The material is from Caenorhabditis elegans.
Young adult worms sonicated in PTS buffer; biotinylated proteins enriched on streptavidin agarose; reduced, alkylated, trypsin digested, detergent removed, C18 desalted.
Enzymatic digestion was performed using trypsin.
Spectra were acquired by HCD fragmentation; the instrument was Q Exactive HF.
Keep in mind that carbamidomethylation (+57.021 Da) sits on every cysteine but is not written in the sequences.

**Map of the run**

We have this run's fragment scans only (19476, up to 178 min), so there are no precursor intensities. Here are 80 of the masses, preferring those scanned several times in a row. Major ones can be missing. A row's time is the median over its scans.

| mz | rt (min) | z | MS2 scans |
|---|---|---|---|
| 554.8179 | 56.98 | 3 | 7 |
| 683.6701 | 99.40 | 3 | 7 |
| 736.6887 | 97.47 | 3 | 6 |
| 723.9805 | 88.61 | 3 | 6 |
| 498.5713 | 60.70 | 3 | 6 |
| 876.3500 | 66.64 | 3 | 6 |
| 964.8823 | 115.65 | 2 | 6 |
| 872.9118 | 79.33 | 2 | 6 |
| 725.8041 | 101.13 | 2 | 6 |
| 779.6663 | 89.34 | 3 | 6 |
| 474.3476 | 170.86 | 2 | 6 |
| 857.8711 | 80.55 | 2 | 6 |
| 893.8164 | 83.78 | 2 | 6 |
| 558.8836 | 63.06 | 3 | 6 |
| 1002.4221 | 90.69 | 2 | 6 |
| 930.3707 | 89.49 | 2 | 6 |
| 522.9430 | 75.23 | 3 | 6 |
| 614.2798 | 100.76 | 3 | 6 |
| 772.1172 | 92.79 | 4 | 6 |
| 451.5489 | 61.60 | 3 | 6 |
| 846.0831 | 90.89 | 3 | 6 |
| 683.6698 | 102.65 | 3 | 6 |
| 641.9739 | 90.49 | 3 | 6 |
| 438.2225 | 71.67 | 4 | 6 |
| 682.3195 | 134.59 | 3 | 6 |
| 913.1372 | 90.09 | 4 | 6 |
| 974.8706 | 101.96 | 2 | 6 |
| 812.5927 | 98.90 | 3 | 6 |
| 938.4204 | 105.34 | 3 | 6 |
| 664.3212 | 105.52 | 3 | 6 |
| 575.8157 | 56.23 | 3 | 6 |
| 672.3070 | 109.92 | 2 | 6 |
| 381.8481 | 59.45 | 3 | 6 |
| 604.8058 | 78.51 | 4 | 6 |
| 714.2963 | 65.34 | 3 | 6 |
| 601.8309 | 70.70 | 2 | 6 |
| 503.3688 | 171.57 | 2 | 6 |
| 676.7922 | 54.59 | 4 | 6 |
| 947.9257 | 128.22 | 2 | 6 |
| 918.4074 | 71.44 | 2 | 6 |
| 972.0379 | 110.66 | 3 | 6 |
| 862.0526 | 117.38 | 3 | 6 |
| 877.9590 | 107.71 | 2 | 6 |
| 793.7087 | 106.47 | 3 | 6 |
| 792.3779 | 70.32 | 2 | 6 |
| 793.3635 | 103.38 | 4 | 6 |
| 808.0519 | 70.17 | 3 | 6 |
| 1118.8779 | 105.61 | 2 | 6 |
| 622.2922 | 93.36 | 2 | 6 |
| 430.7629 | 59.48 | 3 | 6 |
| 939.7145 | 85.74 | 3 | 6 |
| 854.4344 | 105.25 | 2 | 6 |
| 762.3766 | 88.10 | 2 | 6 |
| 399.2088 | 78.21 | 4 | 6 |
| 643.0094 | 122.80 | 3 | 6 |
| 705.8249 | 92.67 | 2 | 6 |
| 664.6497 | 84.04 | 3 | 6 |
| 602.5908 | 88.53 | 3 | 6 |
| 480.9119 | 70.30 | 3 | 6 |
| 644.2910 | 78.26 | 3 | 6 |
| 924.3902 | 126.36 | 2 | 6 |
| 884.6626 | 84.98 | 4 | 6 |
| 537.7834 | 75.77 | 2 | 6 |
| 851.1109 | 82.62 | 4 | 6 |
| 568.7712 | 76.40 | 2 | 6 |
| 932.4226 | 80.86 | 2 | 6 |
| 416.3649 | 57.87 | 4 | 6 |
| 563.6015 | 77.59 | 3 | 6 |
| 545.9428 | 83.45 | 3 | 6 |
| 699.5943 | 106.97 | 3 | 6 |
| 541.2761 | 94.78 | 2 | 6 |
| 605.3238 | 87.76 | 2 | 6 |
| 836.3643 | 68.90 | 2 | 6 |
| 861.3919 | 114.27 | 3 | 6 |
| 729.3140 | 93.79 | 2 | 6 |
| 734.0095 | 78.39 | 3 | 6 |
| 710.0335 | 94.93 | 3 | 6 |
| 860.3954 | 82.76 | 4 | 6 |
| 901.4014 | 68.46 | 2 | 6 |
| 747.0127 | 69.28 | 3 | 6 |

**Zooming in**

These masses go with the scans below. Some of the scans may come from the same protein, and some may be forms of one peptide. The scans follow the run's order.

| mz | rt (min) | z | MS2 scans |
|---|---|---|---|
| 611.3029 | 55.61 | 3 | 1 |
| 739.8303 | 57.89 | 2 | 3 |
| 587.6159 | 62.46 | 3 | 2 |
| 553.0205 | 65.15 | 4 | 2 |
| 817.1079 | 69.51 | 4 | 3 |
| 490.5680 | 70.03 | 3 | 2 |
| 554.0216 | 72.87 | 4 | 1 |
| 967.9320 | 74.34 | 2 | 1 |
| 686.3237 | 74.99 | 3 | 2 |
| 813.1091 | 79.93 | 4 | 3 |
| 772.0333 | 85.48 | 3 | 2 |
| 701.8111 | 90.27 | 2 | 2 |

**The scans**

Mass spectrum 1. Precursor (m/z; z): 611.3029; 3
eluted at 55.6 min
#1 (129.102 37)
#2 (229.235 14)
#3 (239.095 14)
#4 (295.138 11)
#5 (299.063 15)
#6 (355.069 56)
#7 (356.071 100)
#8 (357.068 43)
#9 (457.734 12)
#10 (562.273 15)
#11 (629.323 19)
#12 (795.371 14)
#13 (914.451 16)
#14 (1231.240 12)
Marked peaks:
ion	m/z
y6	629.323
y9 +PTS	914.451
y9++	457.734
b2++ +KK	129.102
Best match: KKPTAPNT(+79.97)PTSPQAGEK - low or KKPT(+79.97)APNTPTSPQAGEK - very low
The fragments leave the site open.
Source protein: Isoform b of Serine/threonine-protein kinase spk-1 (spk-1, Q03563-2) (or a close relative), if the peptide is right

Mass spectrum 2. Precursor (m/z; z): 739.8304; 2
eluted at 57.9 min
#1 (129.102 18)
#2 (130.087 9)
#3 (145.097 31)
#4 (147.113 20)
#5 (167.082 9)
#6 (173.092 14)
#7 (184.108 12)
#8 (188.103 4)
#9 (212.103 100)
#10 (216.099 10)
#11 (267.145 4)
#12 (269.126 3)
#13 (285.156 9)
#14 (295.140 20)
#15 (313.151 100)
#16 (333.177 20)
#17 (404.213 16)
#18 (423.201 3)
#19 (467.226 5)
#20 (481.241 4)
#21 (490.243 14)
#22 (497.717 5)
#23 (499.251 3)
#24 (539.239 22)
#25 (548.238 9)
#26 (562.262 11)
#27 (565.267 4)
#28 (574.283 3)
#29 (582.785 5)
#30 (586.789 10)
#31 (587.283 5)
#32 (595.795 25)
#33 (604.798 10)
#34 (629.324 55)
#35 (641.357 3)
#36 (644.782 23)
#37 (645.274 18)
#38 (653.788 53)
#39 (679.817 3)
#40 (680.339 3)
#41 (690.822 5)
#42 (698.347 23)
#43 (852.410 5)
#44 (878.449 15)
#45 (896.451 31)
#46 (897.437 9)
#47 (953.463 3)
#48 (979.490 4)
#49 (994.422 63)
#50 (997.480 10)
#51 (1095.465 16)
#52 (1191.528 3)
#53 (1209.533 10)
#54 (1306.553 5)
Marked peaks:
ion	m/z
y1 +K	147.113
y3 +GE	333.177
y4 +A	404.213
y6 +PQ	629.324
y9 +PTS(+79.97)	994.422
y9++	497.717
y10 +T	1095.465
y10++	548.238
y12 +PN	1306.553
y12++	653.788
b2 +TA	173.092
y1-H2O	129.102
y1-NH3	130.087
y7-H3PO4	698.347
y9-H3PO4	896.451
y10-H3PO4++	499.251
y10-H2O++	539.239
y12-H3PO4++	604.798
y12-H2O++	644.782
y12-NH3++	645.274
b5-H2O	467.226
b6-NH3	565.267
a2	145.097
internal-PN-CO	184.108
internal-NT-CO	188.103
internal-PN	212.103
internal-NT	216.099
internal-PNT-H2O	295.140
internal-PNT	313.151
Best match: TAPNTPTS(+79.97)PQAGEK - very high
Source protein: Isoform b of Serine/threonine-protein kinase spk-1 (spk-1, Q03563-2) (or a close relative)

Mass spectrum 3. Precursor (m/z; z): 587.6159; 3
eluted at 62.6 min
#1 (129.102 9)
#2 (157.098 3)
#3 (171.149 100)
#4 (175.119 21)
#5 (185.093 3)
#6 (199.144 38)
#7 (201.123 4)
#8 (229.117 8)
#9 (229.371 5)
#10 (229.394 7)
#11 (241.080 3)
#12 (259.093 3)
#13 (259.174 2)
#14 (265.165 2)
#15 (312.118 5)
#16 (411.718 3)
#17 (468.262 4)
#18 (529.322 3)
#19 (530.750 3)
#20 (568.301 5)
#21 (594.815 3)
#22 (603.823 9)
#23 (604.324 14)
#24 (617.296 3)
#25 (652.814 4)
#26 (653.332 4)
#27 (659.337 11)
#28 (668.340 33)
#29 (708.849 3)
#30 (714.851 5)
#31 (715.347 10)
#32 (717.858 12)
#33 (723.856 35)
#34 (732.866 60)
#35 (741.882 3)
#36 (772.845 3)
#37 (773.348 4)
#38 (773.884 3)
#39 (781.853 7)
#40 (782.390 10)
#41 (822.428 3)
Marked peaks:
ion	m/z
y1 +R	175.119
y4 +PTR	529.322
y4++	265.165
y10++	617.296
y11++ +A	652.814
y13++ +EE	781.853
b2 +VV	199.144
y7-H3PO4	822.428
y7-H3PO4++	411.718
y8-H3PO4++	468.262
y10-H3PO4++	568.301
y11-H3PO4++	603.823
y12-H3PO4++	668.340
y13-H3PO4++	732.866
y13-H2O++	772.845
y13-NH3++	773.348
y14-H3PO4++	782.390
a2	171.149
internal-VE-CO	201.123
internal-VE	229.117
internal-EE-H2O	241.080
internal-EE	259.093
Best match: VVEEAAEIHSS(+79.97)PTRR - moderate or VVEEAAEIHS(+79.97)SPTRR - very low
The fragments leave the site open.
Source protein: FMP27/BLTP2/Hobbit GFWDK motif-containing RBG unit domain-containing protein (bltp-2, O62191)

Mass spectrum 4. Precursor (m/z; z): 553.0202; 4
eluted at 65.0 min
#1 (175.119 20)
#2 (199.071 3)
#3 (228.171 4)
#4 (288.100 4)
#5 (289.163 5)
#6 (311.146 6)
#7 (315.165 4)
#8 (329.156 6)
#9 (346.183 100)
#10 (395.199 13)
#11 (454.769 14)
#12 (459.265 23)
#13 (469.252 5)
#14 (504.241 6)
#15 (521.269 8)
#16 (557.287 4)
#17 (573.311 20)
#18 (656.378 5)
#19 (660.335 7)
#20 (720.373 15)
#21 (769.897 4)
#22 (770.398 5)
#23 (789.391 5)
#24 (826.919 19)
Marked peaks:
ion	m/z
y1 +R	175.119
y2 +N	289.163
y3 +G	346.183
y4 +I	459.265
y5 +N	573.311
y6 +S	660.335
y7 +E	789.391
y7++	395.199
b2 +KV	228.171
y3-NH3	329.156
b14-H3PO4++	769.897
b15-H3PO4++	826.919
internal-SNI	315.165
b14-H3PO4++ isotope	770.398
Best match: KVSEEAS(+79.97)KRPLDESNIGNR - low or KVS(+79.97)EEASKRPLDESNIGNR - low
The fragments leave the site open.
Source protein: RNA-binding protein 5 (rbm-5, Q9BIC2)

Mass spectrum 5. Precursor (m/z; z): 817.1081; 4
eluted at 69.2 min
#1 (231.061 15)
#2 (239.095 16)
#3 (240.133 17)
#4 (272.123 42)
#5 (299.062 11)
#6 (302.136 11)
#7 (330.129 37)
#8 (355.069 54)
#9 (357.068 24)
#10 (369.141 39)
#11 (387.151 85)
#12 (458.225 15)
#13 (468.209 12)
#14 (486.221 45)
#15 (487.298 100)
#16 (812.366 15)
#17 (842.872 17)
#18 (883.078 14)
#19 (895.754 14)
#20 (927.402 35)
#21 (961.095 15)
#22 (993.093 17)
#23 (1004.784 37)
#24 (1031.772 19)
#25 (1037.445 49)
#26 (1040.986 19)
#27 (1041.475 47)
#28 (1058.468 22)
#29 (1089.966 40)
Marked peaks:
ion	m/z
y4	487.298
y7 +ASS(+79.97)	812.366
y18++	1089.966
y23+++	927.402
b3 +GVD	272.123
b4 +D	387.151
b5 +V	486.221
y14-H3PO4++	842.872
y18-H3PO4++	1040.986
b4-H2O	369.141
b5-H2O	468.209
a5	458.225
internal-DD	231.061
internal-VDD	330.129
Best match: GVDDVEQSEKPEGIEEM(+15.99)QHYHASS(+79.97)PSKR - moderate or GVDDVEQSEKPEGIEEM(+15.99)QHYHAS(+79.97)SPSKR - very low
The fragments leave the site open.
Source protein: Cell surface receptor daf-4 (daf-4, P50488)

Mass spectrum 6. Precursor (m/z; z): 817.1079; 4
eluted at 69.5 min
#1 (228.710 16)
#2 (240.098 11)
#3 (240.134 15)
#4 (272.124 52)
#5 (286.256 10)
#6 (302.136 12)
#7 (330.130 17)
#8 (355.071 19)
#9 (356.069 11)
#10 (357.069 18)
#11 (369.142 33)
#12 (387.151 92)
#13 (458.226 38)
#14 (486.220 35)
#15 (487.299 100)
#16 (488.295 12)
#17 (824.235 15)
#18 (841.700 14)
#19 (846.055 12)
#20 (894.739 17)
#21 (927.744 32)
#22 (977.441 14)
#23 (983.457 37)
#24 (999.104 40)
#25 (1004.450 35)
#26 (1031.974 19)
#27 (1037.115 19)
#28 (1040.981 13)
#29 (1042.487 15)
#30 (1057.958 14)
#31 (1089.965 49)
Marked peaks:
ion	m/z
y4	487.299
y18++	1089.965
y21+++ +SEK	841.700
y26+++	1037.115
b3 +GVD	272.124
b4 +D	387.151
b5 +V	486.220
y18-H3PO4++	1040.981
b4-H2O	369.142
a5	458.226
internal-VDD	330.130
Best match: GVDDVEQSEKPEGIEEM(+15.99)QHYHASS(+79.97)PSKR - moderate or GVDDVEQSEKPEGIEEM(+15.99)QHYHAS(+79.97)SPSKR - very low
The fragments leave the site open.
Source protein: Cell surface receptor daf-4 (daf-4, P50488)

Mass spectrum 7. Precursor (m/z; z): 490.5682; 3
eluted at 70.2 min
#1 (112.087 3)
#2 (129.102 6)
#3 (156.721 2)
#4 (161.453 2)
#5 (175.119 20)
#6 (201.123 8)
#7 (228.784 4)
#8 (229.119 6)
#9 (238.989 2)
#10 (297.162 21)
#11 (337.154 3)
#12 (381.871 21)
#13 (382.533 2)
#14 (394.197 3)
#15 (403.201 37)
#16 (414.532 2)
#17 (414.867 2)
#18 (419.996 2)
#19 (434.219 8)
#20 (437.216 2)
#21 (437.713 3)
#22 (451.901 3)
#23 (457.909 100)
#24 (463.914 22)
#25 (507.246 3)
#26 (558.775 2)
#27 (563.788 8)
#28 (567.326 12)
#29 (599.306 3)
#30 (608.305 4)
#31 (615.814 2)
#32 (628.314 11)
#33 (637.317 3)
Marked peaks:
ion	m/z
y1 +R	175.119
y3 +FD	437.216
y4++ +R	297.162
y6++ +PD	403.201
y9+++ +IRS(+79.97)	414.532
b2 +VE	229.119
y6-H2O++	394.197
y7-H3PO4++	437.713
b5-H3PO4	567.326
b10-H3PO4++	599.306
a2	201.123
p-H3PO4+++	457.909
immonium R-NH3	112.087
y9+++ isotope	414.867
Best match: VEIRS(+79.97)PDRFDR - very high
Source protein: Isoform b of Serine/threonine-protein kinase spk-1 (spk-1, Q03563-2) (or a close relative)

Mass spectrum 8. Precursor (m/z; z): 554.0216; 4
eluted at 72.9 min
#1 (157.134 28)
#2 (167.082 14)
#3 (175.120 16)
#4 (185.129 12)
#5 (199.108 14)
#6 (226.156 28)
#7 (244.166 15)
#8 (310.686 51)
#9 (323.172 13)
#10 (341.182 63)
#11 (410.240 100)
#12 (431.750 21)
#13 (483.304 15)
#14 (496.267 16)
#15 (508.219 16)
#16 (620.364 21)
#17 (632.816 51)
Marked peaks:
ion	m/z
y2 +PK	244.166
y4 +PS(+79.97)	508.219
b4	483.304
b5 +H	620.364
b5++	310.686
b7++ +LE	431.750
b8++ +E	496.267
b11++ +ASD	632.816
y2-H2O	226.156
y4-H3PO4	410.240
internal-TP	199.108
internal-PKD	341.182
Best match: RLNVHLEEASDTPKDPS(+79.97)PK - high
Source protein: FMP27/BLTP2/Hobbit GFWDK motif-containing RBG unit domain-containing protein (bltp-2, O62191)

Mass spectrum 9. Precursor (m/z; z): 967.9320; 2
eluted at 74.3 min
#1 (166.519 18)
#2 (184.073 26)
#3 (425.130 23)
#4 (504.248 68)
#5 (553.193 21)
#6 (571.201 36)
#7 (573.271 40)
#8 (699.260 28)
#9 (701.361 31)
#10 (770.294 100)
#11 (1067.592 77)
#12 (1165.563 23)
Marked peaks:
ion	m/z
y4	504.248
y10	1165.563
b5	571.201
b6 +Q	699.260
b7 +A	770.294
y5-H3PO4	573.271
y6-H3PO4	701.361
y10-H3PO4	1067.592
b4-H2O	425.130
b5-H2O	553.193
Best match: (-17.03)-QDSEQQAPVAVKS(+79.97)PEMK - high
Source protein: PWI domain-containing protein (rsr-1, O62185)

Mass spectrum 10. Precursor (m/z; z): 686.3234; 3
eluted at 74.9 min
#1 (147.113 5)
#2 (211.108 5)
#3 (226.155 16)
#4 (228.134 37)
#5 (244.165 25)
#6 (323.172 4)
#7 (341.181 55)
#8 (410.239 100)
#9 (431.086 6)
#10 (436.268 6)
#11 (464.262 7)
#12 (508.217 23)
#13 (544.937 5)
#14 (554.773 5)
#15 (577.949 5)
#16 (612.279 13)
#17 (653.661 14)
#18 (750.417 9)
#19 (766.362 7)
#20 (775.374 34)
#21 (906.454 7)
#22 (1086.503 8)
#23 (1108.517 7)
Relative to scan 8, the neutral mass is about 156.11 Da lighter. The peaks in common include that scan's y2 and y4. Moved by the same mass, divided by the ion's charge: that scan's b5 to 464.262 (b4 here), b11++ to 554.773 (b10++ here).
Marked peaks:
ion	m/z
y1 +K	147.113
y2 +P	244.165
y4 +PS(+79.97)	508.217
b2 +LN	228.134
b4 +VH	464.262
b10	1108.517
b10++	554.773
b14++	775.374
y2-H2O	226.155
y4-H3PO4	410.239
y7-H3PO4	750.417
b2-NH3	211.108
a4	436.268
p-H3PO4+++	653.661
internal-PKD	341.181
Best match: LNVHLEEASDTPKDPS(+79.97)PK - high
Source protein: FMP27/BLTP2/Hobbit GFWDK motif-containing RBG unit domain-containing protein (bltp-2, O62191)

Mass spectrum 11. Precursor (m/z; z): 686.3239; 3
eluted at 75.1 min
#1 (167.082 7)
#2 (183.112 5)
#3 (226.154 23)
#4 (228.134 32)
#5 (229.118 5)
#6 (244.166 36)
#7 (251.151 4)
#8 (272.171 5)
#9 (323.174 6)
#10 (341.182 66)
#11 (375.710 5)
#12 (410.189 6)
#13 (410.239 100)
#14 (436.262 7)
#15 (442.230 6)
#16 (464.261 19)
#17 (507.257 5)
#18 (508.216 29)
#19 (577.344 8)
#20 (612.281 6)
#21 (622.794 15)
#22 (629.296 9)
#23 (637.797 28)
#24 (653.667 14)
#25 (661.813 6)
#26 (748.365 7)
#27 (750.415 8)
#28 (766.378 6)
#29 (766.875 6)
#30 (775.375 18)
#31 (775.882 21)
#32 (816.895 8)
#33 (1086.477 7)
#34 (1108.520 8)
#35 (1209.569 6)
The same precursor as scan 10 and at about the same time. The peaks in common include that scan's b2, b4, b10, b14++, y2 and y4.
Marked peaks:
ion	m/z
y2 +PK	244.166
y4 +PS(+79.97)	508.216
b2 +LN	228.134
b4 +VH	464.261
b5 +L	577.344
b10	1108.520
b11 +T	1209.569
b14++ +PKD	775.375
y2-H2O	226.154
y4-H3PO4	410.239
y7-H3PO4	750.415
y7-H3PO4++	375.710
y14-H3PO4++	748.365
y15-H3PO4++	816.895
b14-H2O++	766.378
a4	436.262
p-H3PO4+++	653.667
internal-HL	251.151
internal-PKD	341.182
internal-DTPK	442.230
b14-H2O++ isotope	766.875
b14++ isotope	775.882
Best match: LNVHLEEASDTPKDPS(+79.97)PK - high
Source protein: FMP27/BLTP2/Hobbit GFWDK motif-containing RBG unit domain-containing protein (bltp-2, O62191)

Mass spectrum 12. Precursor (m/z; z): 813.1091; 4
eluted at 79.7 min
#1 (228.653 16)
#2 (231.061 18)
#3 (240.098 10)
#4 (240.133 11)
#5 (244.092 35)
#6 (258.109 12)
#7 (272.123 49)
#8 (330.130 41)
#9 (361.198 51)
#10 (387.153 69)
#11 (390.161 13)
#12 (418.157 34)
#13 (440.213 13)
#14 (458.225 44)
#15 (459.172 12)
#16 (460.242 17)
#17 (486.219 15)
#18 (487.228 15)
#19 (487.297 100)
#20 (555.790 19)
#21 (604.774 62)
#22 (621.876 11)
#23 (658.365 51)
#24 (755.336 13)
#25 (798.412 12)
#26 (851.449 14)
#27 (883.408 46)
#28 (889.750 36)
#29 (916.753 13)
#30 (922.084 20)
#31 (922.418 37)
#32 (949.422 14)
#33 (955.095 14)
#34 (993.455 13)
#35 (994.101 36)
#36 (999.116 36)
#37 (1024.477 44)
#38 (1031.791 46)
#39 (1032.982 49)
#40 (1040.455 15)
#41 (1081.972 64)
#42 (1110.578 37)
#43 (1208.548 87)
Marked peaks:
ion	m/z
y4	487.297
y8	949.422
y18++	1081.972
y23+++	922.084
y24+++ +V	955.095
y25+++ +D	993.455
y26+++ +D	1031.791
b3 +GVD	272.123
b4 +D	387.153
b5 +V	486.219
y8-H3PO4	851.449
y18-H3PO4++	1032.982
a5	458.225
internal-VDD	330.130
internal-DDVE	459.172
y23+++ isotope	922.418
Best match: GVDDVEQSEKPEGIEEMQHYHASS(+79.97)PSKR - moderate or GVDDVEQSEKPEGIEEMQHYHAS(+79.97)SPSKR - very low
The fragments leave the site open.
Source protein: Cell surface receptor daf-4 (daf-4, P50488)

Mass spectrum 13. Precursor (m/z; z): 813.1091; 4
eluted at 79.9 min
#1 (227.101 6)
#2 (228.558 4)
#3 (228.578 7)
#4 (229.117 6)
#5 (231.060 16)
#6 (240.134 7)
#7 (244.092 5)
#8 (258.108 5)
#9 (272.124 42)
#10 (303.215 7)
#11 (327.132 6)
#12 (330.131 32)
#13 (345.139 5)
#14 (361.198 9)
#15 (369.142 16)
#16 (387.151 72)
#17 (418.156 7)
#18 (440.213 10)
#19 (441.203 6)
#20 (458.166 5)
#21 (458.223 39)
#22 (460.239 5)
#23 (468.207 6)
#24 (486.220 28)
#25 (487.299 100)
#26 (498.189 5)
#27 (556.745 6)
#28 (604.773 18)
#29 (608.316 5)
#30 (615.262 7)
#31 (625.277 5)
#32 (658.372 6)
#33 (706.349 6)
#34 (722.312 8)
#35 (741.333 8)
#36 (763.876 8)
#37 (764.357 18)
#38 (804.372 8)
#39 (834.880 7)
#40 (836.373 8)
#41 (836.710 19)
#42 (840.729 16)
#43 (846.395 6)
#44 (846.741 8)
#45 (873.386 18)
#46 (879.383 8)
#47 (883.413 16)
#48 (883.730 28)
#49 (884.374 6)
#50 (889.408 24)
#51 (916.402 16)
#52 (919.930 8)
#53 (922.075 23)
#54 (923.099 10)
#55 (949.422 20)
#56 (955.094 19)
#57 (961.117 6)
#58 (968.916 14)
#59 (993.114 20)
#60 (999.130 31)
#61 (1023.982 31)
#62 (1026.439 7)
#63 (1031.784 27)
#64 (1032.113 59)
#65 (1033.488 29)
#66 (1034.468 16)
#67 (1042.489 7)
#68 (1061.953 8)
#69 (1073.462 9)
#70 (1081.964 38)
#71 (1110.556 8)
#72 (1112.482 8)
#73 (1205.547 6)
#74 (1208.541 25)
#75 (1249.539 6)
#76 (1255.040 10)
Marked peaks:
ion	m/z
y2 +KR	303.215
y4 +PS	487.299
y6 +SS(+79.97)	741.333
y8 +HA	949.422
y9 +Y	1112.482
y9++	556.745
y10 +H	1249.539
y10++	625.277
y16++	968.916
y18++ +PE	1081.964
y19+++ +K	764.357
y21+++ +SE	836.373
y23+++ +EQ	922.075
y24+++ +V	955.094
y26+++ +DD	1031.784
b3 +GVD	272.124
b4 +D	387.151
b5 +V	486.220
b6 +E	615.262
b22++	1255.040
y14-H3PO4++	834.880
y16-H3PO4++	919.930
y18-NH3++	1073.462
b4-H2O	369.142
b5-H2O	468.207
a5	458.223
internal-PE	227.101
internal-VE	229.117
internal-DD	231.060
internal-EQ	258.108
internal-EQS-H2O	327.132
internal-VDD	330.131
internal-EQS	345.139
y21+++ isotope	836.710
y26+++ isotope	1032.113
Best match: GVDDVEQSEKPEGIEEMQHYHASS(+79.97)PSKR - moderate or GVDDVEQSEKPEGIEEMQHYHAS(+79.97)SPSKR - very low
The fragments leave the site open.
Source protein: Cell surface receptor daf-4 (daf-4, P50488)

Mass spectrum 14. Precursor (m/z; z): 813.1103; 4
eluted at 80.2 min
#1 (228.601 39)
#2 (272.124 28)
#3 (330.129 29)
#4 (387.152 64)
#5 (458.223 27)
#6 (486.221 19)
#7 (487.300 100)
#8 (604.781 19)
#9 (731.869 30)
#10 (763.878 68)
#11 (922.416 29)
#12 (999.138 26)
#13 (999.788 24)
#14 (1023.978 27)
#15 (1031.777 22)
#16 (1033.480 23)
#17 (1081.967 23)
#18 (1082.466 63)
Marked peaks:
ion	m/z
y4	487.300
y18++	1081.967
y26+++	1031.777
b3 +GVD	272.124
b4 +D	387.152
b5 +V	486.221
a5	458.223
internal-VDD	330.129
Best match: GVDDVEQSEKPEGIEEMQHYHASS(+79.97)PSKR - low or GVDDVEQSEKPEGIEEMQHYHAS(+79.97)SPSKR - very low
The fragments leave the site open.
Source protein: Cell surface receptor daf-4 (daf-4, P50488), if the peptide is right

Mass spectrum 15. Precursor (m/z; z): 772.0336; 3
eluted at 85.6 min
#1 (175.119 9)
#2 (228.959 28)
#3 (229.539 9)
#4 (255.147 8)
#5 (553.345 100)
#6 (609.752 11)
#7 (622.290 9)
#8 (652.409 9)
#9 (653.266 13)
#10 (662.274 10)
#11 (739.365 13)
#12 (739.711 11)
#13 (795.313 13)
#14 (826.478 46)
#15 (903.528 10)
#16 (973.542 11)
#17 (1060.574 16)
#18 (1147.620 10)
Marked peaks:
ion	m/z
y1 +R	175.119
y5	553.345
y6 +V	652.409
y8 +SS	826.478
y9 +F	973.542
y10 +S	1060.574
y11 +S	1147.620
b6	795.313
y2-NH3	255.147
b12-H3PO4++	622.290
b12-H2O++	662.274
p-H3PO4+++	739.365
Best match: GRRS(+79.97)EEPSTSSSFSSVPLAPR - moderate or GRRSEEPS(+79.97)TSSSFSSVPLAPR - very low or GRRSEEPSTS(+79.97)SSFSSVPLAPR - very low or GRRSEEPSTSS(+79.97)SFSSVPLAPR - very low
The fragments leave the site open.
Source protein: RNA-binding protein 5 (rbm-5, Q9BIC2)

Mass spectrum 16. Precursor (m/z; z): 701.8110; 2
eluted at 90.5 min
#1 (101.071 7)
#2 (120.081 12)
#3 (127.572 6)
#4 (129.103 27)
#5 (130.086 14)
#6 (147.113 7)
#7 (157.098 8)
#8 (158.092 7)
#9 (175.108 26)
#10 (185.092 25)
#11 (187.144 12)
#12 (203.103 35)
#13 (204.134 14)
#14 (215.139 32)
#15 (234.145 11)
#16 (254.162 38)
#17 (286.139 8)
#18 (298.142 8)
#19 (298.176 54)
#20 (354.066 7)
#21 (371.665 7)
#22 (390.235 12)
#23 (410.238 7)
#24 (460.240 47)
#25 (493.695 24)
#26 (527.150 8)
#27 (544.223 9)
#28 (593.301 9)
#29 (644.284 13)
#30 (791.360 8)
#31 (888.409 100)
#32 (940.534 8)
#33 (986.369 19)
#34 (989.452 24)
Marked peaks:
ion	m/z
y1 +K	147.113
y2 +S	234.145
y4 +PE	460.240
y8++	493.695
y9++ +T	544.223
b2 +TT	203.103
y1-H2O	129.103
y1-NH3	130.086
y6-H3PO4	644.284
y7-H3PO4	791.360
y8-H3PO4	888.409
y9-H3PO4	989.452
b2-H2O	185.092
b3-H2O	298.176
a2	175.108
internal-TL-CO	187.144
internal-TL	215.139
immonium F	120.081
Best match: TTLTPFS(+79.97)DPESK - very high
Source protein: Isoform b of Serine/threonine-protein kinase spk-1 (spk-1, Q03563-2) (or a close relative)

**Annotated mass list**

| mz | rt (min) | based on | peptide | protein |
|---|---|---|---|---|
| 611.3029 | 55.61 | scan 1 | KKPTAPNT(+79.97)PTSPQAGEK (only a guess) | spk-1 (or a close relative), if the peptide is right |
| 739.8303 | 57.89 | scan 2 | TAPNTPTS(+79.97)PQAGEK | spk-1 (or a close relative) |
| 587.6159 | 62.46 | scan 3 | VVEEAAEIHSS(+79.97)PTRR (site uncertain) | bltp-2 |
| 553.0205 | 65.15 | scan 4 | KVSEEAS(+79.97)KRPLDESNIGNR (site uncertain) | rbm-5 |
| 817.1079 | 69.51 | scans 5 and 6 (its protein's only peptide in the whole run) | GVDDVEQSEKPEGIEEM(+15.99)QHYHASS(+79.97)PSKR (site uncertain) | daf-4 (rests on one peptide) |
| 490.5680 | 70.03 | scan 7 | VEIRS(+79.97)PDRFDR | spk-1 (or a close relative) |
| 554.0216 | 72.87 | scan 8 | RLNVHLEEASDTPKDPS(+79.97)PK | bltp-2 |
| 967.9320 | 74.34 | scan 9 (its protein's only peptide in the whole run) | (-17.03)-QDSEQQAPVAVKS(+79.97)PEMK | rsr-1 (rests on one peptide) |
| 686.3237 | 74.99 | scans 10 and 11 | LNVHLEEASDTPKDPS(+79.97)PK | bltp-2 |
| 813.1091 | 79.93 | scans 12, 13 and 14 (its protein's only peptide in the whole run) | GVDDVEQSEKPEGIEEMQHYHASS(+79.97)PSKR (site uncertain) | daf-4 (rests on one peptide) |
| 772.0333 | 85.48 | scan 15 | GRRS(+79.97)EEPSTSSSFSSVPLAPR (site uncertain) | rbm-5 |
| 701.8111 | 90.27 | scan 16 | TTLTPFS(+79.97)DPESK | spk-1 (or a close relative) |

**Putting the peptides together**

- Scans 2, 7 and 16: 3 peptides of Isoform b of Serine/threonine-protein kinase spk-1 (spk-1, Q03563-2). These scans cover residues 27-40 and 391-413 of its 698 residues. Each could also come from a close relative. Scan 1 may belong here too.
- Scans 3, 8, 10 and 11: 3 peptides of FMP27/BLTP2/Hobbit GFWDK motif-containing RBG unit domain-containing protein (bltp-2, O62191). These scans cover residues 561-575 and 1421-1439 of its 2132 residues.
- Scans 4 and 15: 2 peptides of RNA-binding protein 5 (rbm-5, Q9BIC2). These scans cover residues 700-720 and 842-860 of its 925 residues.